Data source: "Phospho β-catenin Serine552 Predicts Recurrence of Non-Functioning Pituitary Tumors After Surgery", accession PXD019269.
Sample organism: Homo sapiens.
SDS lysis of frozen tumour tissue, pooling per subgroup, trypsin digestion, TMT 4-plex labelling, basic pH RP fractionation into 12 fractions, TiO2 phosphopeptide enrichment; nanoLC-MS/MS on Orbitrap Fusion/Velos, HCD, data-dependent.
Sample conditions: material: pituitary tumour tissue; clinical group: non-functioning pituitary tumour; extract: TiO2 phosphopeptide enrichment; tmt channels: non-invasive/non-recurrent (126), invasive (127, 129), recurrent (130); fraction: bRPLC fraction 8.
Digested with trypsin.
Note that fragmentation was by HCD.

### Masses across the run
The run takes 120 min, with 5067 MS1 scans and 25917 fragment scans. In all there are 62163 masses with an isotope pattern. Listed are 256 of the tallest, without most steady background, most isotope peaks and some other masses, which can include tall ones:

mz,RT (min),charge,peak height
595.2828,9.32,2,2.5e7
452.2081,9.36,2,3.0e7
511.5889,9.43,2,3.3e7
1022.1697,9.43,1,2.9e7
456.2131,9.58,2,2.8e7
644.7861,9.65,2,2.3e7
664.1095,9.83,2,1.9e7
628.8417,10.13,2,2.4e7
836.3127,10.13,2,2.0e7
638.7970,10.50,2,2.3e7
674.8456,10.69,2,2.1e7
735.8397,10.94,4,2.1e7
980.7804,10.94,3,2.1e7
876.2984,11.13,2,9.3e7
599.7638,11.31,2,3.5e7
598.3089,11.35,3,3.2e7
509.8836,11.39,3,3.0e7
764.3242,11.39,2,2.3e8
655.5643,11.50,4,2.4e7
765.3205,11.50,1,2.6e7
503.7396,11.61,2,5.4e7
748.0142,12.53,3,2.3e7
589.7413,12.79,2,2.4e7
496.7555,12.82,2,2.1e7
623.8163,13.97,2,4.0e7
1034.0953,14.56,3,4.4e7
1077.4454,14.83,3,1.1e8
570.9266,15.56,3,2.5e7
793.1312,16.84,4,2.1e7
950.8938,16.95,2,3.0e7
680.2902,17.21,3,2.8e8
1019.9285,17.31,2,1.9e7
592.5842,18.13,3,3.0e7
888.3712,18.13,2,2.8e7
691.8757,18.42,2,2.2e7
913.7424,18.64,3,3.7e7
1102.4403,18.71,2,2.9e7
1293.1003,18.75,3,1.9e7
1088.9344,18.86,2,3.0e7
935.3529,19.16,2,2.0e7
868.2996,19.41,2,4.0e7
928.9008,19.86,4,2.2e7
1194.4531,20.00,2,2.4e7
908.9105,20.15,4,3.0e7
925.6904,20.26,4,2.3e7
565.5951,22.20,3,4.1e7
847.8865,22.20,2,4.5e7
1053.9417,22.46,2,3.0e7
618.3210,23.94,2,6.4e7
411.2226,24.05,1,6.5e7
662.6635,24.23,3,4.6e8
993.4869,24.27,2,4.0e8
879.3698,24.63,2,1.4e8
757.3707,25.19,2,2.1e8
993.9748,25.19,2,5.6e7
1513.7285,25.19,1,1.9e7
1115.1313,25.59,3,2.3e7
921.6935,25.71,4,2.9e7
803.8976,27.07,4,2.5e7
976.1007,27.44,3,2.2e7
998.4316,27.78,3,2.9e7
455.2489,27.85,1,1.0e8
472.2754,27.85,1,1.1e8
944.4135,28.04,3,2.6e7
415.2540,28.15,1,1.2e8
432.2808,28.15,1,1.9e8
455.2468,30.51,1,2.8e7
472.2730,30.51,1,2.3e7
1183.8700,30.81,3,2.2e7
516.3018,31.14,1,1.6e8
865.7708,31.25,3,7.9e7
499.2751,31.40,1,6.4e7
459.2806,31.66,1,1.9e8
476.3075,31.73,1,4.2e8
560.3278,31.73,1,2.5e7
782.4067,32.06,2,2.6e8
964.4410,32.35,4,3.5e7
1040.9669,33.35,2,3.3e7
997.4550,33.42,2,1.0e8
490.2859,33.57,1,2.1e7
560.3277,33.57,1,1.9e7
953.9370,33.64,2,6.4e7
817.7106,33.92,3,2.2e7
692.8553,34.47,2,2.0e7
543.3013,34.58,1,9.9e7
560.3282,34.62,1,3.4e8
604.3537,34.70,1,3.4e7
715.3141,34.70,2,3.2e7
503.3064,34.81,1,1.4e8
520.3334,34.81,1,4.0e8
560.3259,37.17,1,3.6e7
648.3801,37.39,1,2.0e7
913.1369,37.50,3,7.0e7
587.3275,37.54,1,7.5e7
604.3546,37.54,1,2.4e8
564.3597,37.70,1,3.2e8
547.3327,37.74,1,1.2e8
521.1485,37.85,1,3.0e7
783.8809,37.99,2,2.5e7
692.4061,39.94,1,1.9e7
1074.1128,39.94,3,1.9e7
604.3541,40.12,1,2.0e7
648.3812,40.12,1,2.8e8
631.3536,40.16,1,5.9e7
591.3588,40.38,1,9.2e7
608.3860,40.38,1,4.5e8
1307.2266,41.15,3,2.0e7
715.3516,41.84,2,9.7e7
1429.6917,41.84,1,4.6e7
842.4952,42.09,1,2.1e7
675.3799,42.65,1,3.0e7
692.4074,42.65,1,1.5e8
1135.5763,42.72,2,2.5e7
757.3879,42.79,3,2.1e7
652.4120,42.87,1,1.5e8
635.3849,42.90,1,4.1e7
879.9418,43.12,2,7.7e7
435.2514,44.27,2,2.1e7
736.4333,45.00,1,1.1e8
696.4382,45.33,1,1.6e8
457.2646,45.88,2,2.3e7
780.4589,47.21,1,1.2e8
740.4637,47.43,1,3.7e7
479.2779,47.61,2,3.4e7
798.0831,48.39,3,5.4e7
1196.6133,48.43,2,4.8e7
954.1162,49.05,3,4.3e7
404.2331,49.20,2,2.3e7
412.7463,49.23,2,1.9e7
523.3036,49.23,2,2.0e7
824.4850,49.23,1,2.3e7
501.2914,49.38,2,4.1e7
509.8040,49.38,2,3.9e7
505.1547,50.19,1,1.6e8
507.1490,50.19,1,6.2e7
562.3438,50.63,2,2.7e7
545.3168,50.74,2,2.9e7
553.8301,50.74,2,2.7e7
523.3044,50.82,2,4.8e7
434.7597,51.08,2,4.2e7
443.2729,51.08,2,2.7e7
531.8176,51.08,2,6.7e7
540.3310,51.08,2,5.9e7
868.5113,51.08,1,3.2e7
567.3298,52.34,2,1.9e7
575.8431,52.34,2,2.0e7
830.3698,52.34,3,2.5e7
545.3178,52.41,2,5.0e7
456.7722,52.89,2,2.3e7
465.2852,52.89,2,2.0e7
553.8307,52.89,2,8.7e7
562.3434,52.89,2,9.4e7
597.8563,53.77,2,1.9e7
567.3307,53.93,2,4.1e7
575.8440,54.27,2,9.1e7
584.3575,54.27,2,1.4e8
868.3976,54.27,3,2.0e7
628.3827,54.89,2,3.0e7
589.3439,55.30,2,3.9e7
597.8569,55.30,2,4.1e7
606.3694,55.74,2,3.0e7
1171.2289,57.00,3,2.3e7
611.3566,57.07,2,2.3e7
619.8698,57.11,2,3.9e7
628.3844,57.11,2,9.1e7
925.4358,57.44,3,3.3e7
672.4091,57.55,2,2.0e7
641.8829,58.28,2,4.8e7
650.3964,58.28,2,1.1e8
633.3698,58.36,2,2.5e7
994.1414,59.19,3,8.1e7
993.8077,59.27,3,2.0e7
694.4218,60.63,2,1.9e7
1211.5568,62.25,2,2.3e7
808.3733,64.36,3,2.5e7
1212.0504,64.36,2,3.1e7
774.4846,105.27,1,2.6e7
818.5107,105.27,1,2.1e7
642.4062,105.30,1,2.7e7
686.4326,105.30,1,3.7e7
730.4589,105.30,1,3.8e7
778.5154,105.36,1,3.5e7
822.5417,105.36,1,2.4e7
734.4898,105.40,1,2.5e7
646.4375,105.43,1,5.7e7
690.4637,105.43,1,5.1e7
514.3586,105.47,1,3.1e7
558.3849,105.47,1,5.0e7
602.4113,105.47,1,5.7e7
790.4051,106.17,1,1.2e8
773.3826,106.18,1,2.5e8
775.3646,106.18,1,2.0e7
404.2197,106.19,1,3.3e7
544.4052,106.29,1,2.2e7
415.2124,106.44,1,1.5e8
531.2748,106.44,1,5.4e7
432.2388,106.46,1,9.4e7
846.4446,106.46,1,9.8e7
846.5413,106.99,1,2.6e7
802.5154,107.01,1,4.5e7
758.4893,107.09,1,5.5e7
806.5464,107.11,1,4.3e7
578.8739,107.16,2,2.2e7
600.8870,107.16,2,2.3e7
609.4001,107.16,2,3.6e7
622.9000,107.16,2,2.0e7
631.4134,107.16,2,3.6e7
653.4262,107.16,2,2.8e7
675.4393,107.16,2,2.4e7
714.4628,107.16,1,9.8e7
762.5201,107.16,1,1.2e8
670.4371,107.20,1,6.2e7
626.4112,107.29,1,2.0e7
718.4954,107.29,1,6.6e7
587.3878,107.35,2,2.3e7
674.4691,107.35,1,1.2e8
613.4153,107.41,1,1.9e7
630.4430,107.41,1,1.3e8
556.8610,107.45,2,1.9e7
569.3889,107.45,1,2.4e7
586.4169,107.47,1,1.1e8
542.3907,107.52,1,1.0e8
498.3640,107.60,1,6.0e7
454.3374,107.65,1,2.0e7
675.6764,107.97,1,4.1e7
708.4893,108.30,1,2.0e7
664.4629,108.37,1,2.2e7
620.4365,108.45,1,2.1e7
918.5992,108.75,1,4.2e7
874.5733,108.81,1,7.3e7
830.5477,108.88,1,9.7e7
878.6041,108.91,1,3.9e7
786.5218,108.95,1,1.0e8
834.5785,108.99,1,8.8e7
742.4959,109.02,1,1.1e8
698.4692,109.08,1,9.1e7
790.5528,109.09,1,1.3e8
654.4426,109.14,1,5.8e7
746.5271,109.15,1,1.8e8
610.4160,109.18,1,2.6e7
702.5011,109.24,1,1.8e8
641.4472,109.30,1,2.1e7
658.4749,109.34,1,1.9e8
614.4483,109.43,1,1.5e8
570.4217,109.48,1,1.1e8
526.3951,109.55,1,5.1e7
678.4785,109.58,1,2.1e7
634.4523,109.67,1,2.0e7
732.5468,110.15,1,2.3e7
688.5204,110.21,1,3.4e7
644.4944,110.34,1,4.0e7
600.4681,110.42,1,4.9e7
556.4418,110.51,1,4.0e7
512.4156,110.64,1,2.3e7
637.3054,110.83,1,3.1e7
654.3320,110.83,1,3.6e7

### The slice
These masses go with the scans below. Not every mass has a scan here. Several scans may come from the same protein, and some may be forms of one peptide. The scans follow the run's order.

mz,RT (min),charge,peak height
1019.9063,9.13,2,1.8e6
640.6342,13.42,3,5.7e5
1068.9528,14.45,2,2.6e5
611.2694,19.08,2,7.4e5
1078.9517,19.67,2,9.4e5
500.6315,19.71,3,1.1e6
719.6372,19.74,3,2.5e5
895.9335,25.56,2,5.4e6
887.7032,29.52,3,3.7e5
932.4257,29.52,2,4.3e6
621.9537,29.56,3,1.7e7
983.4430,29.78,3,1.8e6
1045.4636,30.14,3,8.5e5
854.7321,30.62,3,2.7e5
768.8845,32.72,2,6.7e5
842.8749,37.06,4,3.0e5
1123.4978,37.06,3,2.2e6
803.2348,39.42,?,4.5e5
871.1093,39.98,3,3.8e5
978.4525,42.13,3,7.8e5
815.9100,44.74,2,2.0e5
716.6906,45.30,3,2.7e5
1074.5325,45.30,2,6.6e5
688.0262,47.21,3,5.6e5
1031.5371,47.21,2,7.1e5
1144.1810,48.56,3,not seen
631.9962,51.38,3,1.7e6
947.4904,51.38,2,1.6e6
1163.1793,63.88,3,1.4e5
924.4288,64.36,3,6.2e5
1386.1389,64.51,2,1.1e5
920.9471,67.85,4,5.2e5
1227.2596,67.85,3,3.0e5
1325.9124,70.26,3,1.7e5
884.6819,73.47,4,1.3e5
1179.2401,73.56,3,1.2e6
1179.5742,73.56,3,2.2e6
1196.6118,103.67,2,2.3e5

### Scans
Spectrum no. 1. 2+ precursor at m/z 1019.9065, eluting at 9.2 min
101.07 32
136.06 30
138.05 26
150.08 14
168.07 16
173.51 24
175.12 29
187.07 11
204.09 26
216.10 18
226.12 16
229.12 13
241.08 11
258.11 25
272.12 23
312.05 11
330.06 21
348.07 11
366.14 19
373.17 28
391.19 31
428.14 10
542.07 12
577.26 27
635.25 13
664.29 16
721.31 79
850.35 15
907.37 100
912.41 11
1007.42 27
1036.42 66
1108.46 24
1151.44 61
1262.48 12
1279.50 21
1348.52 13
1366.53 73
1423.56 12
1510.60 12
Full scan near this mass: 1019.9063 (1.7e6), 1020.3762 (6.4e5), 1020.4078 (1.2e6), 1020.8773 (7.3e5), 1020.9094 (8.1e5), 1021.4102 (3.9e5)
Sequences that fit:
1. GDVEGSQSQDEGEGSGESER: 99%
Matched peaks:
mz,ion
907.37,y9
721.31,y7
1366.53,y13
1036.42,y10
1151.44,y11
101.07,Imm-Q
391.19,y3
175.12,y1
373.17,int VEGS
577.26,y5
272.12,b3
1279.50,y12
216.10,int SQ
664.29,y6
850.35,y8
1348.52,y13-H2O
229.12,int VE
1262.48,y12-NH3
187.07,int EG

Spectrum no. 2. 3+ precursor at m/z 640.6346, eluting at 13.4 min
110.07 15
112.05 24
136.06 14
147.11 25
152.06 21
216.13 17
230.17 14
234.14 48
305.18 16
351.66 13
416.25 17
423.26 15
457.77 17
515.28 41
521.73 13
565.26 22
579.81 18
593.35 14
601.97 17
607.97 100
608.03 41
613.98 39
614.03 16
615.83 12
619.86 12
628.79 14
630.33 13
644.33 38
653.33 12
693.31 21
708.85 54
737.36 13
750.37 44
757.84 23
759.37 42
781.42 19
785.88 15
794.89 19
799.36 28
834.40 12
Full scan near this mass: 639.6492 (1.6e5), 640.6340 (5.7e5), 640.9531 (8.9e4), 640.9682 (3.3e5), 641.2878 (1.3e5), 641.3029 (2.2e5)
Sequences that fit:
1. [TMT6plex]-SSPC[Carbamidomethyl]APWGPSGAWSSR with an M+1 precursor: 60%
Matched peaks:
mz,ion
750.37,y7
230.17,intact tag

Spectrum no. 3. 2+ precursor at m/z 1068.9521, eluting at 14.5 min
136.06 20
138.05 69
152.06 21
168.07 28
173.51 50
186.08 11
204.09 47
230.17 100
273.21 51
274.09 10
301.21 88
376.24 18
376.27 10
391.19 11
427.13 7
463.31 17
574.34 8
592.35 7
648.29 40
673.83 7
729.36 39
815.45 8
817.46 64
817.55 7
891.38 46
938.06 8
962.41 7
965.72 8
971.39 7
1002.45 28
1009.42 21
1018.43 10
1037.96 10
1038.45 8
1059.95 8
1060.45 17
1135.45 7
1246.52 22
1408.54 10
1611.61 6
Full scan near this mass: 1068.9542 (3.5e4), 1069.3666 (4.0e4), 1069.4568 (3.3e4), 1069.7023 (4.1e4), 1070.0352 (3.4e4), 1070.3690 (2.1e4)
Sequences that fit:
1. [TMT6plex]-APESDTGDEDQDQERDT: 90%
Matched peaks:
mz,ion
230.17,intact tag
301.21,b1
273.21,a1
891.38,y7
648.29,y5
729.36,b5
1002.45,b8
1246.52,b10
1009.42,b16(2+)
1060.45,parent-H2O(2+) 13C
391.19,y3
1408.54,y12
1059.95,parent-H2O(2+)
1135.45,y9

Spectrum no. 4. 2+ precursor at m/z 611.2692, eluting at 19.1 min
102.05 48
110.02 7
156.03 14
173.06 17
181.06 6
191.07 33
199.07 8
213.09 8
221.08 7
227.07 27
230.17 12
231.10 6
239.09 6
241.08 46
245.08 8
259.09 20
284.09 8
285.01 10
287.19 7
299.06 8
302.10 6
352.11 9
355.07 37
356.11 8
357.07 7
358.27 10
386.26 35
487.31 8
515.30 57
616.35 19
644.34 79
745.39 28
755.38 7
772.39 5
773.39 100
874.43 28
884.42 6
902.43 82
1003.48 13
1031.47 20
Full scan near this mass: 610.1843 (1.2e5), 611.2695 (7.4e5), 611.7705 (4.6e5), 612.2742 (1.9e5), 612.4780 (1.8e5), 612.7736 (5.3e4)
Sequences that fit:
1. [TMT6plex]-GVEEEEEDG: 99%
Matched peaks:
mz,ion
773.39,b5
902.43,b6
644.34,b4
515.30,b3
102.05,Imm-E
241.08,int EE-H2O
386.26,b2
191.07,y2
745.39,a5
874.43,a6
227.07,int ED-H2O
259.09,int EE
1031.47,b7
616.35,a4
173.06,y2-H2O
1003.48,a7
230.17,intact tag
358.27,a2
487.31,a3
245.08,int ED
287.19,b1
755.38,b5-H2O
231.10,int EE-CO
302.10,y3-H2O
884.42,b6-H2O

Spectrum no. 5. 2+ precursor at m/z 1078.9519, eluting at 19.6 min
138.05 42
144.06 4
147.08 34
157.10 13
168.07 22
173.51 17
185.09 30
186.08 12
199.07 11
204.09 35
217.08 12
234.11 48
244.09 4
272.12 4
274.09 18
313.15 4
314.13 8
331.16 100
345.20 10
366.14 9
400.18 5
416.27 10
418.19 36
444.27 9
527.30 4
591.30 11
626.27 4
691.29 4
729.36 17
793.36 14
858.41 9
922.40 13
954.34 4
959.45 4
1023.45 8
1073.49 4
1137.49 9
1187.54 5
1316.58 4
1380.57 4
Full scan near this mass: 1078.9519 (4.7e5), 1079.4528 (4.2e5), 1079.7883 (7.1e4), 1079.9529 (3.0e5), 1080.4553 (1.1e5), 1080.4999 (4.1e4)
Sequences that fit:
1. [TMT6plex]-DVM[Oxidation]SDETNNEETESPSQ: 99%
Matched peaks:
mz,ion
331.16,y3
234.11,y2
418.19,y4
147.08,y1
185.09,int SP
729.36,b5-CH4SO
793.36,b5
157.10,int SP-CO
922.40,b6
217.08,y2-NH3
591.30,b3
345.20,b1
416.27,a2
1137.49,b8
444.27,b2
858.41,b6-CH4SO
1023.45,b7
314.13,y3-NH3
400.18,y4-H2O
1187.54,b9-CH4SO
1073.49,b8-CH4SO
1316.58,b10-CH4SO
244.09,int NE
527.30,b3-CH4SO
959.45,b7-CH4SO
272.12,int SPS
1380.57,b10
313.15,y3-H2O

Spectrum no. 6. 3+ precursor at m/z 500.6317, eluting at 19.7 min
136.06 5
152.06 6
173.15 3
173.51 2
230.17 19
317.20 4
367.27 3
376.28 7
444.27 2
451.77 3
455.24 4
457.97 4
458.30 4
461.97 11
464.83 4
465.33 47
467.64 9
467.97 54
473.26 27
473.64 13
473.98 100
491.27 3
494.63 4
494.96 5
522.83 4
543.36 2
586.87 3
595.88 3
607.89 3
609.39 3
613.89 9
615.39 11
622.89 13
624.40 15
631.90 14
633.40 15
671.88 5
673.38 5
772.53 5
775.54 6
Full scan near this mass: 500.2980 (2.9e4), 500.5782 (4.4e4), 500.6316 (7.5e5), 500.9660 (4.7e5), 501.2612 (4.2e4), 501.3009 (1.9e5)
Sequences that fit:
1. [TMT6plex]-SSS[Phospho]PVK[TMT6plex]K[TMT6plex]: 70%
2. [TMT6plex]-SS[Phospho]SPVK[TMT6plex]K[TMT6plex]: 25%
The doubt is over which residue is modified.
Matched peaks (first sequence):
mz,ion
467.97,parent-H3PO4(3+)
465.33,y4(2+)
473.26,b3-H3PO4
230.17,intact tag
376.28,y1
494.96,parent-NH3(3+)
494.63,parent-H2O(3+)
317.20,b1
367.27,y2(2+)
543.36,y6-H3PO4(2+)

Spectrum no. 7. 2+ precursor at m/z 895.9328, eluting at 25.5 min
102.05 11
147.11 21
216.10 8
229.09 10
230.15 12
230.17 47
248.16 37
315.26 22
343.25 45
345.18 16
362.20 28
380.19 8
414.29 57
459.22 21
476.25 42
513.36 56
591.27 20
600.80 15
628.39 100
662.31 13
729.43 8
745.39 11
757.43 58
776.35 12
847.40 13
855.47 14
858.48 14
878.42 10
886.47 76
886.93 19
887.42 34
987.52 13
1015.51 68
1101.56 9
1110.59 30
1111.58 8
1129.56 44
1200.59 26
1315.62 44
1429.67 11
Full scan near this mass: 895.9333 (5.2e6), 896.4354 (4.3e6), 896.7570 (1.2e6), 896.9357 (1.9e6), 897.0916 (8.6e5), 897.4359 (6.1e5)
Sequences that fit:
1. [TMT6plex]-ASSDADHGAEEDK[TMT6plex] with an M+1 precursor: 35%
Matched peaks:
mz,ion
230.17,intact tag
1315.62,y10
887.42,parent-NH3(2+) 13C
1200.59,y9
886.93,parent-NH3(2+)
776.35,b6
102.05,Imm-E

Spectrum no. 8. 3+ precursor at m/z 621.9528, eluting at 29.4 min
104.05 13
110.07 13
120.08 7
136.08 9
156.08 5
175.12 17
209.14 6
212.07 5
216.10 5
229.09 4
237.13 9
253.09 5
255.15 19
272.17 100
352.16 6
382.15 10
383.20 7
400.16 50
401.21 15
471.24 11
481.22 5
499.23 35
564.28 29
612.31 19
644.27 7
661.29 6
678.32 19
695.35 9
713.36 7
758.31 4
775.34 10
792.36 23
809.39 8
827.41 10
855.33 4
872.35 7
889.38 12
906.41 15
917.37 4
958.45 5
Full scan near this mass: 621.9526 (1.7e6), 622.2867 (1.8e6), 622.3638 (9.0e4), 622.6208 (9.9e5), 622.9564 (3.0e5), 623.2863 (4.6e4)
Sequences that fit:
1. FDHVITNMNNNYEPR: 99%
Matched peaks:
mz,ion
272.17,y2
400.16,b3
499.23,b4
564.28,y4
792.36,y6
678.32,y5
255.15,y2-NH3
612.31,b5
175.12,y1
906.41,y7
401.21,y3
104.05,Imm-M
110.07,Imm-H
889.38,y7-NH3
471.24,a4
827.41,b7
382.15,b3-H2O
775.34,y6-NH3
136.08,Imm-Y
695.35,b6-H2O
237.13,int HV
809.39,b7-H2O
383.20,y3-H2O
713.36,b6
120.08,Imm-F
661.29,y5-NH3
209.14,int HV-CO
352.16,int DHV
253.09,int DH
958.45,b8
481.22,b4-H2O
216.10,int TN
229.09,int NN

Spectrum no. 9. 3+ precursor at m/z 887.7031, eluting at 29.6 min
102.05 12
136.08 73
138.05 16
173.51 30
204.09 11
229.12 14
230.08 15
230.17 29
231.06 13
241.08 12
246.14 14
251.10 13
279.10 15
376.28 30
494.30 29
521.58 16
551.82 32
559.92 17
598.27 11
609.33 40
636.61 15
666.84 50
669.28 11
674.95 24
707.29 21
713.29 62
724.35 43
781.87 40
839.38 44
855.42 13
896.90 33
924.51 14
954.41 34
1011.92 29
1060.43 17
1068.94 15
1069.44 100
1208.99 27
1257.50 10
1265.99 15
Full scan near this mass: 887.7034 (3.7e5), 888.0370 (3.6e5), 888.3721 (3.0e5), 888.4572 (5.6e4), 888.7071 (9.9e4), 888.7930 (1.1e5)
Sequences that fit:
1. [TMT6plex]-K[TMT6plex]REDDDDDDDDDDDYDNL: 99%
Matched peaks:
mz,ion
1069.44,b14(2+)
136.08,Imm-Y
666.84,b7(2+)
839.38,b10(2+)
724.35,b8(2+)
781.87,b9(2+)
609.33,b6(2+)
954.41,b12(2+)
896.90,b11(2+)
551.82,b5(2+)
494.30,b4(2+)
230.17,intact tag
1011.92,b13(2+)
1060.43,b14-H2O(2+)
230.08,int DN
279.10,int DY
229.12,y2-NH3
246.14,y2
231.06,int DD
251.10,int DY-CO
102.05,Imm-E

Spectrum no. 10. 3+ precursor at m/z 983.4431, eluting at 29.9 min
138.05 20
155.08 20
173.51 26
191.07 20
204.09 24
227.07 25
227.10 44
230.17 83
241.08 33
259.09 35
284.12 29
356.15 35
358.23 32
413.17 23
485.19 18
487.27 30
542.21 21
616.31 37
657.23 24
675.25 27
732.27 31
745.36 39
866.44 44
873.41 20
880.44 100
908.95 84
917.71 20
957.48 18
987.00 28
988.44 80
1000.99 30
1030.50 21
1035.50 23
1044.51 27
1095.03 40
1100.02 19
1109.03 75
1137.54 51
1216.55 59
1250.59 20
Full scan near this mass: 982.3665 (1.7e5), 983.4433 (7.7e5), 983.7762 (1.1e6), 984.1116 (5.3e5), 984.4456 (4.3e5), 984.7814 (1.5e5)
Sequences that fit:
1. [TMT6plex]-QEEEQDLDGEK[TMT6plex]GPSSEGPEEEDG: 99%
Matched peaks:
mz,ion
880.44,b11(2+)
908.95,b12(2+)
230.17,intact tag
988.44,b6
1109.03,b16(2+)
1216.55,b8
1137.54,b17(2+)
227.10,int PE
745.36,b4
616.31,b3
356.15,int PEE
259.09,int EE
241.08,int EE-H2O
358.23,b1
732.27,y7
487.27,b2
1000.99,b14(2+)
284.12,int EGP
675.25,y6
1044.51,b15(2+)
657.23,y6-H2O
413.17,int EGPE
1035.50,b15-H2O(2+)
155.08,int GP
191.07,y2
873.41,b5
1250.59,b19(2+)
1100.02,b16-H2O(2+)
485.19,int PEEE
957.48,b13(2+)

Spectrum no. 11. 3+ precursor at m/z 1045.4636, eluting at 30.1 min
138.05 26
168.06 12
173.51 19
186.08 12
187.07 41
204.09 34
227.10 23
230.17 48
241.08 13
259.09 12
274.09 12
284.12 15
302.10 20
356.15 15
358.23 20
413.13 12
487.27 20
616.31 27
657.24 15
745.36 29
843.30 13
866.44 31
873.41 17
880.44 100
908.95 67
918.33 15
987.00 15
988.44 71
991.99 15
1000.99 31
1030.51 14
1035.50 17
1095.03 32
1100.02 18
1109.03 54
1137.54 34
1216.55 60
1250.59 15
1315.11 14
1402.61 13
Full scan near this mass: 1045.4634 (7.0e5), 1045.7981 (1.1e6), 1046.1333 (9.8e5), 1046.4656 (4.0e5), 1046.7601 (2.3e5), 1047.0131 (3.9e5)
Relative to scan 10, the neutral mass is about 186.06 Da heavier. The peaks in common include that scan's b6, b8, b11(2+), b12(2+), b14(2+), b16(2+), b17(2+) and b19(2+). Moved by the same mass: scan 10's y7 to 918.33 (y9 here).
Sequences that fit:
1. [TMT6plex]-QEEEQDLDGEK[TMT6plex]GPSSEGPEEEDGEG: 99%
Matched peaks:
mz,ion
880.44,b11(2+)
988.44,b6
908.95,b12(2+)
1216.55,b8
1109.03,b16(2+)
230.17,intact tag
187.07,y2-H2O
1137.54,b17(2+)
1000.99,b14(2+)
745.36,b4
616.31,b3
227.10,int PE
358.23,b1
302.10,int DGE
487.27,b2
1100.02,b16-H2O(2+)
873.41,b5
1035.50,b15-H2O(2+)
356.15,int PEE
918.33,y9
991.99,b14-H2O(2+)
657.24,int PEEEDG
1250.59,b19(2+)
284.12,int EGP
1315.11,b20(2+)
1402.61,b10
241.08,int EE-H2O
843.30,y8-H2O
259.09,int EE

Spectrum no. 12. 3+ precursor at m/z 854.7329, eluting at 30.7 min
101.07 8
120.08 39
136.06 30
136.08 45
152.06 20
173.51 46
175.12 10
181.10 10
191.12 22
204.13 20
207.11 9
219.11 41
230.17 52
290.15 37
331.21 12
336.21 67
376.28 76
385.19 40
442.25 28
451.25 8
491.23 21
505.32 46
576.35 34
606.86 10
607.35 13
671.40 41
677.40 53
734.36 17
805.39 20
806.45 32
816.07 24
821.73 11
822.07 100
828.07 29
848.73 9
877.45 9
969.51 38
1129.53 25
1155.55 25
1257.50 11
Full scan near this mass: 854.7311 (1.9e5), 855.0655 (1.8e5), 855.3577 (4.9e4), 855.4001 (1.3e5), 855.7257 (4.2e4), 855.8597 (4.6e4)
Sequences that fit:
1. [TMT6plex]-TTRT[Phospho]PDTSTYC[Carbamidomethyl]YETAEK[TMT6plex]: 95%
Matched peaks:
mz,ion
822.07,parent-H3PO4(3+)
376.28,y1
336.21,b4-H3PO4(2+)
677.40,y4
230.17,intact tag
505.32,y2
136.08,Imm-Y
671.40,b4-H3PO4
385.19,b4(2+)
969.51,y6
576.35,y3
806.45,y5
442.25,b6-H3PO4(2+)
1129.53,y7
491.23,b6(2+)
331.21,b1
848.73,parent-H2O(3+)

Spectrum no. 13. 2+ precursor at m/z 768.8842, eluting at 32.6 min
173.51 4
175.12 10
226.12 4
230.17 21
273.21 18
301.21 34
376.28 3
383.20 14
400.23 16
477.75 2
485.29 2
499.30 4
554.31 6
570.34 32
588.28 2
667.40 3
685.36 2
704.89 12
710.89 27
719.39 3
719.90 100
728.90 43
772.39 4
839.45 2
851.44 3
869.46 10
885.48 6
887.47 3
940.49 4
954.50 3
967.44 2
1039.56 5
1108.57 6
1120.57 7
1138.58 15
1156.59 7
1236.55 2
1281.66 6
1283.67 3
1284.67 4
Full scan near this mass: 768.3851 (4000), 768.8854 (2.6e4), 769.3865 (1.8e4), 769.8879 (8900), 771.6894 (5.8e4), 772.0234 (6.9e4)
Sequences that fit:
1. [TMT6plex]-APSS[Phospho]LSDAVPQR: 99%
Matched peaks:
mz,ion
719.90,parent-H3PO4(2+)
301.21,b1
570.34,y5
230.17,intact tag
273.21,a1
400.23,y3
1138.58,y11-H3PO4
383.20,y3-NH3
869.46,b7-H3PO4
175.12,y1
554.31,b4-H3PO4
885.48,y8
1039.56,b9-H3PO4
226.12,int PQ
940.49,b8-H3PO4
772.39,y7
499.30,y4
954.50,y9-H3PO4
667.40,b5-H3PO4
685.36,y6
477.75,y9-H3PO4(2+)
967.44,b7
485.29,b3
1236.55,y11

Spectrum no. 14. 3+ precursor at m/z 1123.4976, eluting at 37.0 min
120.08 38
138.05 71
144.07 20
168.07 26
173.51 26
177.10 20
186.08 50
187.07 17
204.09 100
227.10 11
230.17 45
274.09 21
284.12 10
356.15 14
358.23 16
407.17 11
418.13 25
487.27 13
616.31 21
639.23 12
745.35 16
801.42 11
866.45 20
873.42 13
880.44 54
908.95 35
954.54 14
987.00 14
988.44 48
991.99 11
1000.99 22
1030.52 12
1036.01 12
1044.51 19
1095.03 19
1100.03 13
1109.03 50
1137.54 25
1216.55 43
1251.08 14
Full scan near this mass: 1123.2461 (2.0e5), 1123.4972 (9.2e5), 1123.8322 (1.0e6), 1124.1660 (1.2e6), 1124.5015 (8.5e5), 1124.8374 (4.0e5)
Compared with scan 11, the neutral mass is about 234.10 Da heavier. Recurring here: scan 11's b5, b6, b8, b11(2+), b12(2+), b14(2+), b16(2+) and b17(2+).
Sequences that fit:
1. [TMT6plex]-QEEEQDLDGEK[TMT6plex]GPSSEGPEEEDGEGFS: 99%
Matched peaks:
mz,ion
880.44,b11(2+)
1109.03,b16(2+)
988.44,b6
230.17,intact tag
1216.55,b8
120.08,Imm-F
908.95,b12(2+)
1137.54,b17(2+)
1000.99,b14(2+)
616.31,b3
1044.51,b15(2+)
187.07,int GE
745.35,b4
358.23,b1
356.15,int PEE
487.27,b2
1100.03,b16-H2O(2+)
873.42,b5
227.10,int PE
991.99,b14-H2O(2+)
284.12,int EGP

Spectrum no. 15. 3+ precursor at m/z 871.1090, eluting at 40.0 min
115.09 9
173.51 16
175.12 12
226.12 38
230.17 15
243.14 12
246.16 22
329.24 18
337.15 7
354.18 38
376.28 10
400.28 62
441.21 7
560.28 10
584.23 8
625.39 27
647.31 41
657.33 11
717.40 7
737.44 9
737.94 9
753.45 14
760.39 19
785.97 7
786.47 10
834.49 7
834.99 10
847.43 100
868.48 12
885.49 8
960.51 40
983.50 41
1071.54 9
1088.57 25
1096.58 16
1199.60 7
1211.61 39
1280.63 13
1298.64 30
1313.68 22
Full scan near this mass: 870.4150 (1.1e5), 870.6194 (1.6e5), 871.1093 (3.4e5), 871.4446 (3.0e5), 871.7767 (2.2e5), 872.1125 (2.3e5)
Sequences that fit:
1. [TMT6plex]-VAPQQDDLDSPQQISISNAEAR: 99%
Matched peaks:
mz,ion
847.43,y8
400.28,b2
647.31,y6
983.50,b7
960.51,y9
1211.61,b9
354.18,int PQQ
226.12,int PQ
1298.64,b10
625.39,b4
1088.57,y10
1313.68,y12
246.16,y2
760.39,y7
329.24,b1
1096.58,b8
230.17,intact tag
753.45,b5
1280.63,b10-H2O
175.12,y1
868.48,b6
560.28,y5
1071.54,y10-NH3
584.23,int PQQDD
1199.60,y11-NH3
441.21,int SPQQ

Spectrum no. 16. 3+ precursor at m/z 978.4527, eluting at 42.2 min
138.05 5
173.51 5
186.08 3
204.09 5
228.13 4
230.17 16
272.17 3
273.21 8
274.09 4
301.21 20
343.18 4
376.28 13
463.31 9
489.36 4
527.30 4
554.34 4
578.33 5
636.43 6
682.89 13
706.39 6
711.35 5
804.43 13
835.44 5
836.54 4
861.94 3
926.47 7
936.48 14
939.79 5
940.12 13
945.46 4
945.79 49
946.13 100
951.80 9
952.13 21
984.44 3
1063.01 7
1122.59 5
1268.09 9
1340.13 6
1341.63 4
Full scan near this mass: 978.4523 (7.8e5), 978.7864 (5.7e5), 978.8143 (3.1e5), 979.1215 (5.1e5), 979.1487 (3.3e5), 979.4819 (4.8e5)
Sequences that fit:
1. [TMT6plex]-APES[Phospho]DTGDEDQDQERDTVFLK[TMT6plex]: 95%
Matched peaks:
mz,ion
946.13,parent-H3PO4(3+) 13C
945.79,parent-H3PO4(3+)
301.21,b1
230.17,intact tag
682.89,y9(2+)
376.28,y1
804.43,y11(2+)
1268.09,y20-H3PO4(2+)
273.21,a1
1063.01,y16(2+)
926.47,y13(2+)
636.43,y3
711.35,b5-H3PO4
836.54,y5
489.36,y2
554.34,y7(2+)
527.30,b3
861.94,y12(2+)
984.44,b8-H3PO4

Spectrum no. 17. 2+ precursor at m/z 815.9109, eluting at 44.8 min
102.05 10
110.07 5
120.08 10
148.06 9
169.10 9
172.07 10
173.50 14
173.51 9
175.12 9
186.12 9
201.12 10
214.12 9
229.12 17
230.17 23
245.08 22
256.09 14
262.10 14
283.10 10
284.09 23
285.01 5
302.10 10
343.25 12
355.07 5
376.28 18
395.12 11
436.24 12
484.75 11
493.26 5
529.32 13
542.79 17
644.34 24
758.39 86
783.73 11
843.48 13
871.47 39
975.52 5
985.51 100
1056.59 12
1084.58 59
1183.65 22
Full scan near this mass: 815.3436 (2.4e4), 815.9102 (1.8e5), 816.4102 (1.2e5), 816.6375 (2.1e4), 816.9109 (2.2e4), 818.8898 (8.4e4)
Sequences that fit:
1. [TMT6plex]-LGEDNINVVEGNE: 99%
Matched peaks:
mz,ion
985.51,b7
758.39,b5
1084.58,b8
871.47,b6
644.34,b4
230.17,intact tag
245.08,y2-NH3
1183.65,b9
229.12,int VE
262.10,y2
843.48,a6
529.32,b3
1056.59,a8
343.25,b1
102.05,Imm-E
302.10,y3-NH3
172.07,int GN
201.12,int VE-CO
214.12,int NV
148.06,y1
186.12,int NV-CO

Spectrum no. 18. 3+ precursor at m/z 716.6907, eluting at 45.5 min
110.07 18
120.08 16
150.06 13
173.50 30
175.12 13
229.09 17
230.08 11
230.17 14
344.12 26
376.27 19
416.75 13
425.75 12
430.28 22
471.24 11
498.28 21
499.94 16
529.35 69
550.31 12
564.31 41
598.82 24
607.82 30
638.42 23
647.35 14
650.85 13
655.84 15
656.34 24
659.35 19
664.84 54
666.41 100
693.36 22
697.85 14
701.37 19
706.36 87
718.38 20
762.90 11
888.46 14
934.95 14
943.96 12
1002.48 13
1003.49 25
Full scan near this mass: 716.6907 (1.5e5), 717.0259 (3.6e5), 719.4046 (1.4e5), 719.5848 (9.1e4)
Sequences that fit:
1. [TMT6plex]-SIVHPSYNSNTLNNDIM: 99%
Matched peaks:
mz,ion
666.41,b4
706.36,b11-H2O(2+)
529.35,b3
664.84,b10(2+)
564.31,b8(2+)
607.82,b9(2+)
344.12,int NND
598.82,b9-H2O(2+)
638.42,a4
430.28,b2
498.28,b7-H2O(2+)
110.07,Imm-H
229.09,int NN
655.84,b10-H2O(2+)
934.95,b15-NH3(2+)
230.17,intact tag
416.75,b6-H2O(2+)
150.06,y1
425.75,b6(2+)
762.90,b12-H2O(2+)
230.08,int ND

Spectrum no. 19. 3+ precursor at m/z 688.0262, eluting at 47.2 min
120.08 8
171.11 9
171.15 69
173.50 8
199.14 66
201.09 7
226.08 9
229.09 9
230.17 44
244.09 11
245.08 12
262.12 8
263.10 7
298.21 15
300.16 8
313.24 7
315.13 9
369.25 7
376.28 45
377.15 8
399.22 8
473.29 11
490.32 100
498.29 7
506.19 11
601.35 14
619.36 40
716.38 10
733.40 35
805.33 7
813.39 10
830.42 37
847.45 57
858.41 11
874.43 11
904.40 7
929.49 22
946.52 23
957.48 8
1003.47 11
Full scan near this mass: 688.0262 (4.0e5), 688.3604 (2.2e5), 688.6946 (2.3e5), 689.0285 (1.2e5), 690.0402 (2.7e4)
Sequences that fit:
1. VVVAENFDEIVNNENK[TMT6plex]: 99%
Matched peaks:
mz,ion
490.32,y2
171.15,a2
199.14,b2
847.45,y5
376.28,y1
230.17,intact tag
619.36,y3
830.42,y5-NH3
733.40,y4
946.52,y6
929.49,y6-NH3
298.21,b3
601.35,y3-H2O
245.08,int DE
506.19,int ENFD
874.43,b8
473.29,y2-NH3
244.09,int EN
1003.47,b9
716.38,y4-NH3
315.13,int AEN
226.08,int EN-H2O
171.11,int VA
229.09,int NN
300.16,int VAE
399.22,int VVAE
262.12,int NF
377.15,int NFD
120.08,Imm-F
201.09,int AE
369.25,b4
263.10,int FD
498.29,b5

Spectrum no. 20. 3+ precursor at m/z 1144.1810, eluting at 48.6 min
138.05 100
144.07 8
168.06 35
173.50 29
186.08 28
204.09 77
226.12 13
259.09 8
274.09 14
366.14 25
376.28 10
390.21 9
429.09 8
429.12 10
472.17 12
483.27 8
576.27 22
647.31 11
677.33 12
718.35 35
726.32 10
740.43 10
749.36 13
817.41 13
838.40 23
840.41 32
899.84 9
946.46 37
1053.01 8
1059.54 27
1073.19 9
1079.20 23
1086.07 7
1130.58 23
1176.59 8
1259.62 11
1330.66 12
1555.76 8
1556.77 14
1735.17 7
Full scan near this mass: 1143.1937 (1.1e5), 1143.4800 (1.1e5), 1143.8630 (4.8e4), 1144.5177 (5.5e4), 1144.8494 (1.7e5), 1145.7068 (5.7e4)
Sequences that fit:
1. [TMT6plex]-RVS[Phospho]GEPQQS[Phospho]GDGSLSPQ[Deamidated]AEAIEVAAGESAGR: 40%
2. [TMT6plex]-RVS[Phospho]GEPQQ[Deamidated]S[Phospho]GDGSLSPQAEAIEVAAGESAGR: 30%
3. [TMT6plex]-RVS[Phospho]GEPQQSGDGSLS[Phospho]PQAEAIEVAAGESAGR with an M+1 precursor: 10%
Matched peaks (first sequence):
mz,ion
946.46,y10
718.35,y8
1059.54,y11
1130.58,y12
838.40,b5
576.27,y6
1556.77,y16
817.41,y9
1330.66,y14
1259.62,y13
647.31,y7
740.43,b5-H3PO4
390.21,y4
483.27,b7-H3PO4(2+)

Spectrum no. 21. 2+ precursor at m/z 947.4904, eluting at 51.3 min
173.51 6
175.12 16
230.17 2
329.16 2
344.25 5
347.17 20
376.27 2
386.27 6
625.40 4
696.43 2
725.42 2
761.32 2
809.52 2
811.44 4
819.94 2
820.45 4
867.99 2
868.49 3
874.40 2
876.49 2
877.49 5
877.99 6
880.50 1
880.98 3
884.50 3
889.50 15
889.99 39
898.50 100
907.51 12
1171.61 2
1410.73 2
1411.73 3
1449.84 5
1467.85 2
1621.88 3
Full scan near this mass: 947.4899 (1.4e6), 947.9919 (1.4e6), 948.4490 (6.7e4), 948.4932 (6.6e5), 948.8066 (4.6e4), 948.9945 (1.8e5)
Sequences that fit:
1. [TMT6plex]-RGIS[Phospho]ALLLNQGDGDR: 99%
Matched peaks:
mz,ion
898.50,parent-H3PO4(2+)
347.17,y3
175.12,y1
386.27,b1
1449.84,b12-H3PO4
625.40,b4-H3PO4
811.44,b14-H3PO4(2+)
1621.88,b14-H3PO4
1411.73,y14-H3PO4 13C
230.17,intact tag
874.40,y8
1171.61,y11
1410.73,y14-H3PO4
725.42,b12-H3PO4(2+)
809.52,b6-H3PO4
761.32,y7
329.16,y3-H2O
696.43,b5-H3PO4

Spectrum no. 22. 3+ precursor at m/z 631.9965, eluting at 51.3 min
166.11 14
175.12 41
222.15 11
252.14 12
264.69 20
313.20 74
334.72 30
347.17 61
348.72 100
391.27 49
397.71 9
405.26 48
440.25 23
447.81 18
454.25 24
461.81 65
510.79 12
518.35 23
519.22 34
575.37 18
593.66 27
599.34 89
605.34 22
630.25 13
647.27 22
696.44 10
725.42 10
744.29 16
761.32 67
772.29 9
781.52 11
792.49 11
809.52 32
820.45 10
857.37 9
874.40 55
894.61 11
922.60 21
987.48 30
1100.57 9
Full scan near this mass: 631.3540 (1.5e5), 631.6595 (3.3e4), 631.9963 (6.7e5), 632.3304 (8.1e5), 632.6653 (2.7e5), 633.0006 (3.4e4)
The same neutral mass as scan 21, in a different charge state and at about the same time. Shared peaks include scan 21's y1, y3, y7 and y8.
Sequences that fit:
1. [TMT6plex]-RGIS[Phospho]ALLLNQGDGDR: 99%
Matched peaks:
mz,ion
348.72,b5-H3PO4(2+)
599.34,parent-H3PO4(3+)
313.20,b4-H3PO4(2+)
761.32,y7
461.81,b7-H3PO4(2+)
347.17,y3
874.40,y8
405.26,b6-H3PO4(2+)
175.12,y1
519.22,y5
809.52,b6-H3PO4
987.48,y9
454.25,b6(2+)
518.35,b8-H3PO4(2+)
647.27,y6
922.60,b7-H3PO4
575.37,b9-H3PO4(2+)
744.29,y7-NH3
630.25,y6-NH3
510.79,b7(2+)
222.15,b2(2+)
696.44,b5-H3PO4
725.42,b12-H3PO4(2+)
397.71,b5(2+)
1100.57,y10
857.37,y8-NH3

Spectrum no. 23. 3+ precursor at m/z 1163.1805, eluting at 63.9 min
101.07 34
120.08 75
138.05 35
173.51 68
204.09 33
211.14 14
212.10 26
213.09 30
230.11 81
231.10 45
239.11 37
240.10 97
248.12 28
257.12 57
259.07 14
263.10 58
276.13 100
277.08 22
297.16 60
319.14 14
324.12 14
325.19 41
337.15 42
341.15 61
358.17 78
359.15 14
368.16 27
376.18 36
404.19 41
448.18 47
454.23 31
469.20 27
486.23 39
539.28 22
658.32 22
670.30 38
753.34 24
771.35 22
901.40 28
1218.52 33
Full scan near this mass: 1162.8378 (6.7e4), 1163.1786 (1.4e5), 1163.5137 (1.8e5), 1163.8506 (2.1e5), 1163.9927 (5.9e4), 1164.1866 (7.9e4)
Sequences that fit:
1. [TMT6plex]-AC[Carbamidomethyl]NC[Carbamidomethyl]STVGSLDFQC[Carbamidomethyl]N[Deamidated]VNTGQC[Carbamidomethyl]NC[Carbamidomethyl]HPK[TMT6plex]: 20%
2. [TMT6plex]-AC[Carbamidomethyl]NC[Carbamidomethyl]STVGSLDFQC[Carbamidomethyl]NVN[Deamidated]TGQC[Carbamidomethyl]NC[Carbamidomethyl]HPK[TMT6plex]: 10%
3. [TMT6plex]-AC[Carbamidomethyl]NC[Carbamidomethyl]STVGSLDFQC[Carbamidomethyl]NVNTGQC[Carbamidomethyl]N[Deamidated]C[Carbamidomethyl]HPK[TMT6plex]: 10%
4. [TMT6plex]-AC[Carbamidomethyl]NC[Carbamidomethyl]STVGSLDFQC[Carbamidomethyl]NVNTGQ[Deamidated]C[Carbamidomethyl]NC[Carbamidomethyl]HPK[TMT6plex]: 5%
Matched peaks (first sequence):
mz,ion
120.08,Imm-F
101.07,Imm-Q
901.40,y13-NH3(2+)

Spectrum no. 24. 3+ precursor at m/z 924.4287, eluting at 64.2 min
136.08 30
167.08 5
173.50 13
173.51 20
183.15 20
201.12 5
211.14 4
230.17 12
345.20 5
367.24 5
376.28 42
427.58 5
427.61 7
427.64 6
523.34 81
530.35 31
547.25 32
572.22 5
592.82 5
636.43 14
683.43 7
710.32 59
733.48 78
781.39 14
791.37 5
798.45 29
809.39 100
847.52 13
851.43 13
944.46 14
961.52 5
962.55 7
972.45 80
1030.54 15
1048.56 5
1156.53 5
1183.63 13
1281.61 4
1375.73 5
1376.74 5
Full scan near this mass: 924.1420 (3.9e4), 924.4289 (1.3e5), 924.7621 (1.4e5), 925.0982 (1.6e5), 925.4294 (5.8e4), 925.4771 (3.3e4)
Sequences that fit:
1. [TMT6plex]-DSDYVYPSLES[Phospho]DEDNPIFK[TMT6plex]: 90%
2. [TMT6plex]-DSDYVYPS[Phospho]LESDEDNPIFK[TMT6plex]: 5%
The doubt is over which residue is modified.
Matched peaks (first sequence):
mz,ion
809.39,b5
523.34,y2
972.45,b6
733.48,y4
710.32,b4
376.28,y1
547.25,b3
136.08,Imm-Y
183.15,int PI-CO
781.39,a5
636.43,y3
944.46,a6
851.43,y13-H3PO4(2+)
847.52,y5
230.17,intact tag
962.55,y6
1156.53,b8
367.24,y4(2+)
201.12,int SL
345.20,b1
791.37,b5-H2O
211.14,int PI

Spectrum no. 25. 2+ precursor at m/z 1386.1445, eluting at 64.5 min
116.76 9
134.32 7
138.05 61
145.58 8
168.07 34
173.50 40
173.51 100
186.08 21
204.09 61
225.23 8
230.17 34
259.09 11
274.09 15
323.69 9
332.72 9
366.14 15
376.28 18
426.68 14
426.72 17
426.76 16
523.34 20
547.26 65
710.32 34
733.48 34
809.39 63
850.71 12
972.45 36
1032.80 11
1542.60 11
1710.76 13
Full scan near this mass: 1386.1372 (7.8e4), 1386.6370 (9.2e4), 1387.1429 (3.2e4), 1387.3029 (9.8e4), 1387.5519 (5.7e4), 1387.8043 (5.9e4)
Sequences that fit:
1. [TMT6plex]-DSDYVYPSLES[Phospho]DEDNPIFK[TMT6plex]: 50%
2. [TMT6plex]-DSDYVYPS[Phospho]LESDEDNPIFK[TMT6plex]: 40%
The doubt is over which residue is modified.
Matched peaks (first sequence):
mz,ion
547.26,b3
809.39,b5
972.45,b6
710.32,b4
230.17,intact tag
733.48,y4
523.34,y2
376.28,y1

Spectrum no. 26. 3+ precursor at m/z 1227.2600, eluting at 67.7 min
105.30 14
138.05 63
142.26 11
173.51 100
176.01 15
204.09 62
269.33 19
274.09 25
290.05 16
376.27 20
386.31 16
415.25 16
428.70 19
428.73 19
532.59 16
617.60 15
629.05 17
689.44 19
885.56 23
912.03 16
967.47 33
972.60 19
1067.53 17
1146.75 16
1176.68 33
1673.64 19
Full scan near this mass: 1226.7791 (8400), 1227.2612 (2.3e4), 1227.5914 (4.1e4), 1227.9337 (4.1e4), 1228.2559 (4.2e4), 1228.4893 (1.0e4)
Sequences that fit:
1. [TMT6plex]-NAPPGGDEPLAETESES[Phospho]EAELAGFSPVVDVK[TMT6plex]: 25%
2. [TMT6plex]-NAPPGGDEPLAETES[Phospho]ESEAELAGFSPVVDVK[TMT6plex]: 25%
3. [TMT6plex]-NAPPGGDEPLAET[Phospho]ESESEAELAGFSPVVDVK[TMT6plex]: 10%
The doubt is over which residue is modified.
Matched peaks (first sequence):
mz,ion
967.47,b8
1176.68,y9
885.56,y6
376.27,y1
972.60,y7
689.44,y4
415.25,b2

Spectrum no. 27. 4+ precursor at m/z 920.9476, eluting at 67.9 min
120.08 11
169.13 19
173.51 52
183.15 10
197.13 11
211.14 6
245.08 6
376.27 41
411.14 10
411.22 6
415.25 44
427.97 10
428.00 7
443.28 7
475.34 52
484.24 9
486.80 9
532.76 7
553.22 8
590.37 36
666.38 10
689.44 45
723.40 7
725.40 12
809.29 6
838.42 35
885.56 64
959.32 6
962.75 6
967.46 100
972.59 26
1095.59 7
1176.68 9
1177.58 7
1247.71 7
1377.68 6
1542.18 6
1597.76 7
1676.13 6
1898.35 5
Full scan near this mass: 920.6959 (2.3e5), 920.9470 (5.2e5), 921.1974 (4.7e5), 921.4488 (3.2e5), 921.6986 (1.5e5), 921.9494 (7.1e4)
Sequences that fit:
1. [TMT6plex]-NAPPGGDEPLAETESES[Phospho]EAELAGFSPVVDVK[TMT6plex] with an M+1 precursor: 40%
2. [TMT6plex]-NAPPGGDEPLAETES[Phospho]ESEAELAGFSPVVDVK[TMT6plex] with an M+1 precursor: 40%
3. [TMT6plex]-NAPPGGDEPLAET[Phospho]ESESEAELAGFSPVVDVK[TMT6plex] with an M+1 precursor: 15%
The doubt is over which residue is modified.
Matched peaks (first sequence):
mz,ion
967.46,b8
885.56,y6
475.34,y2
689.44,y4
415.25,b2
376.27,y1
590.37,y3
838.42,b7
972.59,y7
169.13,int PV-CO
197.13,int PV
120.08,Imm-F
666.38,b5
183.15,int PL-CO
1176.68,y9
486.80,y7(2+)
553.22,int PPGGDE
723.40,b6
1247.71,y10
443.28,y6(2+)
211.14,int PL
245.08,int DE
411.22,int EPLA
1377.68,b12

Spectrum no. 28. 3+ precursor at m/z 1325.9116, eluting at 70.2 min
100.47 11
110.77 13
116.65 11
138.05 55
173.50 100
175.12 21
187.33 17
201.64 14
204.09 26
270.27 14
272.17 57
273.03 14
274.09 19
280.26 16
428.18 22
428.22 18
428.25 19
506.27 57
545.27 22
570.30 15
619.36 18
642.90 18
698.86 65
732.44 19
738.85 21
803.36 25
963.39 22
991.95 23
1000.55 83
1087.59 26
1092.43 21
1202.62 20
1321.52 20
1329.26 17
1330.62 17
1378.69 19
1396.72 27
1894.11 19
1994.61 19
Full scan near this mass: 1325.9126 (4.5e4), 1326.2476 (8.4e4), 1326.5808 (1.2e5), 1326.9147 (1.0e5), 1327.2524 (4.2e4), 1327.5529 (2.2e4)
Sequences that fit:
1. [TMT6plex]-AEDEEC[Carbamidomethyl]ENDGVGGNLLC[Carbamidomethyl]SYGT[Phospho]PPDSPGNLLSFPR: 55%
2. [TMT6plex]-AEDEEC[Carbamidomethyl]ENDGVGGNLLC[Carbamidomethyl]S[Phospho]YGTPPDSPGNLLSFPR: 30%
The doubt is over which residue is modified.
Matched peaks (first sequence):
mz,ion
1000.55,y9
698.86,y13(2+)
272.17,y2
506.27,y4
1396.72,y13
1087.59,y10
803.36,b5
545.27,b3
963.39,b6
175.12,y1
1092.43,b7
1202.62,y11
428.25,int NLLS
732.44,y6
619.36,y5

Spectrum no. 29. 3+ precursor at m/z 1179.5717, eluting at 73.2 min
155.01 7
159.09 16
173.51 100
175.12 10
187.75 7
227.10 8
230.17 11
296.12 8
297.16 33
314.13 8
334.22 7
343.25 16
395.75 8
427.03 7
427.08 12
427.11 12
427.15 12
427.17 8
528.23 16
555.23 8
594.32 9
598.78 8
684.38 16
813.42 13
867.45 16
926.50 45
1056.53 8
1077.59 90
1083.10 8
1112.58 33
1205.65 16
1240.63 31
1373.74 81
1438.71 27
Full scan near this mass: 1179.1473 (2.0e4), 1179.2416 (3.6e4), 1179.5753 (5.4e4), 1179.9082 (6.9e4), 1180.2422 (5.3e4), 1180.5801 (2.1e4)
Sequences that fit:
1. [TMT6plex]-IPEDEIWQS[Phospho]EPESVDVPAQPITTTFLER with an M+1 precursor: 60%
2. [TMT6plex]-IPEDEIWQSEPES[Phospho]VDVPAQPITTTFLER with an M+1 precursor: 30%
The doubt is over which residue is modified.
Matched peaks (first sequence):
mz,ion
1077.59,y9
1373.74,y12
926.50,b6
297.16,int PAQ
1112.58,b7
1240.63,b8
1438.71,b10-H3PO4
684.38,b4
528.23,int PESVD
867.45,y7
343.25,b1
159.09,Imm-W
1205.65,y10
813.42,b5
230.17,intact tag
175.12,y1
594.32,y10-H2O(2+)
296.12,int PES-H2O
227.10,int PE
314.13,int PES
1056.53,y19-NH3(2+)

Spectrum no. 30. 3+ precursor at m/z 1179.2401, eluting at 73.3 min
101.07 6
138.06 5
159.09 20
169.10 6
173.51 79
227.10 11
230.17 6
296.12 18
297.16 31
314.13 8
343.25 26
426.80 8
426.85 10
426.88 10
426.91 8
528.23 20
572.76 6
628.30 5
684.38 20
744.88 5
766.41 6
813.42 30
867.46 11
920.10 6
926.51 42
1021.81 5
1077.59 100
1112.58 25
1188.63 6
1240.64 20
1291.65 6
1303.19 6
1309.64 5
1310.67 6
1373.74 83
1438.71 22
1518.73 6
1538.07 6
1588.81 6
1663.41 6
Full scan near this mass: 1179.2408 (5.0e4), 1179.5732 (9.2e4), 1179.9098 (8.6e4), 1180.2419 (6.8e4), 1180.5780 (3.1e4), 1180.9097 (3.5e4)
Sequences that fit:
1. [TMT6plex]-IPEDEIWQS[Phospho]EPESVDVPAQPITTTFLER: 60%
2. [TMT6plex]-IPEDEIWQSEPES[Phospho]VDVPAQPITTTFLER: 25%
The doubt is over which residue is modified.
Matched peaks (first sequence):
mz,ion
1077.59,y9
1373.74,y12
926.51,b6
297.16,int PAQ
813.42,b5
343.25,b1
1112.58,b7
1438.71,b10-H3PO4
159.09,Imm-W
528.23,int PESVD
1240.64,b8
684.38,b4
296.12,int PES-H2O
227.10,int PE
867.46,y7
314.13,int PES
766.41,y6
169.10,int PA
230.17,intact tag
1188.63,y10-NH3
101.07,Imm-Q

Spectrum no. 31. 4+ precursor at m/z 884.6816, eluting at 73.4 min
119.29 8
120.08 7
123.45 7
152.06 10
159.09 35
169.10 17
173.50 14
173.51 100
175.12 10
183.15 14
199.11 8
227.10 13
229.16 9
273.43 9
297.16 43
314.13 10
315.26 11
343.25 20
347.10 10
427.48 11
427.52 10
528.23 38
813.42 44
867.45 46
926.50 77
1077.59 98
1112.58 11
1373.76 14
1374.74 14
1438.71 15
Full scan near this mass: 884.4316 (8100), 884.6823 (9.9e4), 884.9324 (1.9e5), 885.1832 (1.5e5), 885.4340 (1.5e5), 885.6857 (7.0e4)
Sequences that fit:
1. [TMT6plex]-IPEDEIWQS[Phospho]EPESVDVPAQPITTTFLER: 65%
2. [TMT6plex]-IPEDEIWQSEPES[Phospho]VDVPAQPITTTFLER: 25%
The doubt is over which residue is modified.
Matched peaks (first sequence):
mz,ion
1077.59,y9
926.50,b6
867.45,y7
813.42,b5
297.16,int PAQ
528.23,int PESVD
159.09,Imm-W
343.25,b1
169.10,int PA
1438.71,b10-H3PO4
227.10,int PE
315.26,a1
1112.58,b7
314.13,int PES
175.12,y1
199.11,int PE-CO
120.08,Imm-F

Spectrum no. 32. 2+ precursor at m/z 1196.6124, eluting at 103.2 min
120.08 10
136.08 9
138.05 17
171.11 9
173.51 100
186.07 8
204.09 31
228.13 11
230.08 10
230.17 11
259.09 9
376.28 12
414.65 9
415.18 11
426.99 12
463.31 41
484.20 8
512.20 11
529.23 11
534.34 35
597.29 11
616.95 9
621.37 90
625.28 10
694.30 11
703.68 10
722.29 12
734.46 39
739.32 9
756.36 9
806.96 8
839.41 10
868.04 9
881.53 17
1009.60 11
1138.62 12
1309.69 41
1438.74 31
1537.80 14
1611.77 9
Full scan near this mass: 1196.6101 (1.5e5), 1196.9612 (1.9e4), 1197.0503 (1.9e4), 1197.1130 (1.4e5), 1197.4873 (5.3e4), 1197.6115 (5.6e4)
Sequences that fit:
1. LGEDNINVVEGNEQFISASK[TMT6plex]: 99%
Matched peaks:
mz,ion
621.37,y4
463.31,y2
1309.69,y10
734.46,y5
534.34,y3
1438.74,y11
881.53,y6
1537.80,y12
376.28,y1
1138.62,y8
230.17,intact tag
228.13,int NI
529.23,b5
415.18,b4
1009.60,y7
512.20,b5-NH3
120.08,Imm-F
230.08,int DN
625.28,b6-NH3
756.36,b7
739.32,b7-NH3
171.11,b2

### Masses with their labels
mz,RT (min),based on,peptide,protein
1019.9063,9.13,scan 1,GDVEGSQSQDEGEGSGESER,SMC3
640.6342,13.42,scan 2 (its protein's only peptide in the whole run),[TMT6plex]-SSPC[Carbamidomethyl]APWGPSGAWSSR with an M+1 precursor (uncertain),"CACNA1H, if the peptide is right (rests on one peptide)"
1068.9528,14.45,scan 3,[TMT6plex]-APESDTGDEDQDQERDT,EPB41L1
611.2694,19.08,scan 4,[TMT6plex]-GVEEEEEDG,SNRPF
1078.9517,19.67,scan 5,[TMT6plex]-DVM[Oxidation]SDETNNEETESPSQ,MAP1B
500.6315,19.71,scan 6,[TMT6plex]-SSS[Phospho]PVK[TMT6plex]K[TMT6plex] (site uncertain),MAP1B (or a close relative)
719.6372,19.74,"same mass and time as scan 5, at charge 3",[TMT6plex]-DVM[Oxidation]SDETNNEETESPSQ,MAP1B
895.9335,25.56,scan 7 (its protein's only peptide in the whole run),[TMT6plex]-ASSDADHGAEEDK[TMT6plex] with an M+1 precursor (only a guess),"GRAMD1A, if the peptide is right (rests on one peptide)"
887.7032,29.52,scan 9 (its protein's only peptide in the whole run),[TMT6plex]-K[TMT6plex]REDDDDDDDDDDDYDNL,TAF9 (rests on one peptide)
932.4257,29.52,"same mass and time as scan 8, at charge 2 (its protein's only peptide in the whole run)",FDHVITNMNNNYEPR,C1QB (rests on one peptide)
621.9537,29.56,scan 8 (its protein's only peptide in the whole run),FDHVITNMNNNYEPR,C1QB (rests on one peptide)
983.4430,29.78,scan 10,[TMT6plex]-QEEEQDLDGEK[TMT6plex]GPSSEGPEEEDG,MXRA7
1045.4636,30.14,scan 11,[TMT6plex]-QEEEQDLDGEK[TMT6plex]GPSSEGPEEEDGEG,MXRA7
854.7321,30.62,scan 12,[TMT6plex]-TTRT[Phospho]PDTSTYC[Carbamidomethyl]YETAEK[TMT6plex],MAP1B
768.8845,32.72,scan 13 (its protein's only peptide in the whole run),[TMT6plex]-APSS[Phospho]LSDAVPQR,SUGP2 (rests on one peptide)
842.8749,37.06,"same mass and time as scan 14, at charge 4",[TMT6plex]-QEEEQDLDGEK[TMT6plex]GPSSEGPEEEDGEGFS,MXRA7
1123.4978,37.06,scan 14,[TMT6plex]-QEEEQDLDGEK[TMT6plex]GPSSEGPEEEDGEGFS,MXRA7
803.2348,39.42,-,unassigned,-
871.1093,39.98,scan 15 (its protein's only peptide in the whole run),[TMT6plex]-VAPQQDDLDSPQQISISNAEAR,LAMA2 (rests on one peptide)
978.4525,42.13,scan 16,[TMT6plex]-APES[Phospho]DTGDEDQDQERDTVFLK[TMT6plex],EPB41L1
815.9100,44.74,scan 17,[TMT6plex]-LGEDNINVVEGNE,"PRSS1 of Bos taurus, a contaminant"
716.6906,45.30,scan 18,[TMT6plex]-SIVHPSYNSNTLNNDIM,"PRSS1 of Bos taurus, a contaminant"
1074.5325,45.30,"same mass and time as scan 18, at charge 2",[TMT6plex]-SIVHPSYNSNTLNNDIM,"PRSS1 of Bos taurus, a contaminant"
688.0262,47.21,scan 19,VVVAENFDEIVNNENK[TMT6plex],PDIA3
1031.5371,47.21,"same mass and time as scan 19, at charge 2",VVVAENFDEIVNNENK[TMT6plex],PDIA3
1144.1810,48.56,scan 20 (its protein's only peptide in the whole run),[TMT6plex]-RVS[Phospho]GEPQQS[Phospho]GDGSLSPQ[Deamidated]AEAIEVAAGESAGR (only a guess),"CLIC6, if the peptide is right (rests on one peptide)"
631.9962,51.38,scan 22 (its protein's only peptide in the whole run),[TMT6plex]-RGIS[Phospho]ALLLNQGDGDR,SLC8A2 (rests on one peptide)
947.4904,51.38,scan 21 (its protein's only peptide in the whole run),[TMT6plex]-RGIS[Phospho]ALLLNQGDGDR,SLC8A2 (rests on one peptide)
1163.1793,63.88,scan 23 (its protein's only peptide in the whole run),[TMT6plex]-AC[Carbamidomethyl]NC[Carbamidomethyl]STVGSLDFQC[Carbamidomethyl]N[Deamidated]VNTGQC[Carbamidomethyl]NC[Carbamidomethyl]HPK[TMT6plex] (only a guess),"LAMA2, if the peptide is right (rests on one peptide)"
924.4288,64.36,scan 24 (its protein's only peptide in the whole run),[TMT6plex]-DSDYVYPSLES[Phospho]DEDNPIFK[TMT6plex] (site uncertain),PHF2 (rests on one peptide)
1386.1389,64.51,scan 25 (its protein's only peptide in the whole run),[TMT6plex]-DSDYVYPSLES[Phospho]DEDNPIFK[TMT6plex] (site uncertain),PHF2 (rests on one peptide)
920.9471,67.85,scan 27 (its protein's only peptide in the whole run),[TMT6plex]-NAPPGGDEPLAETESES[Phospho]EAELAGFSPVVDVK[TMT6plex] with an M+1 precursor (site uncertain),RETREG2 (rests on one peptide)
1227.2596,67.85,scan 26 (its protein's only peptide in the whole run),[TMT6plex]-NAPPGGDEPLAETESES[Phospho]EAELAGFSPVVDVK[TMT6plex] (only a guess),"RETREG2, if the peptide is right (rests on one peptide)"
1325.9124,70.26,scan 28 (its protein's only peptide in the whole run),[TMT6plex]-AEDEEC[Carbamidomethyl]ENDGVGGNLLC[Carbamidomethyl]SYGT[Phospho]PPDSPGNLLSFPR (site uncertain),PIP4K2B (rests on one peptide)
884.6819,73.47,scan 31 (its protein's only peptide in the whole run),[TMT6plex]-IPEDEIWQS[Phospho]EPESVDVPAQPITTTFLER (site uncertain),MAOB (rests on one peptide)
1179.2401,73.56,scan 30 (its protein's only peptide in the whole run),[TMT6plex]-IPEDEIWQS[Phospho]EPESVDVPAQPITTTFLER (site uncertain),MAOB (rests on one peptide)
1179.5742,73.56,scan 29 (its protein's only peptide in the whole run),[TMT6plex]-IPEDEIWQS[Phospho]EPESVDVPAQPITTTFLER with an M+1 precursor (site uncertain),MAOB (rests on one peptide)
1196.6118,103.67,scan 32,LGEDNINVVEGNEQFISASK[TMT6plex],"PRSS1 of Bos taurus, a contaminant"

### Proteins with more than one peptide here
- Scans 3 and 16: 2 peptides of Band 4.1-like protein 1 (EPB41L1, Q9H4G0). These scans cover residues 575-595 of its 881 residues.
- Scans 5, 6 and 12: 3 peptides of Microtubule-associated protein 1B (MAP1B, P46821). These scans cover residues 1141-1157, 2031-2047 and 2254-2260 of its 2468 residues. 1 of the peptides could also come from a close relative.
- Scans 10, 11 and 14: 3 peptides of Matrix-remodeling-associated protein 7 (MXRA7, P84157). These scans cover residues 114-140 of its 204 residues.
- Scans 17, 18 and 32: 3 peptides of Serine protease 1 (PRSS1, P00760, Bos taurus), a common contaminant. These scans cover residues 73-109 of its 246 residues.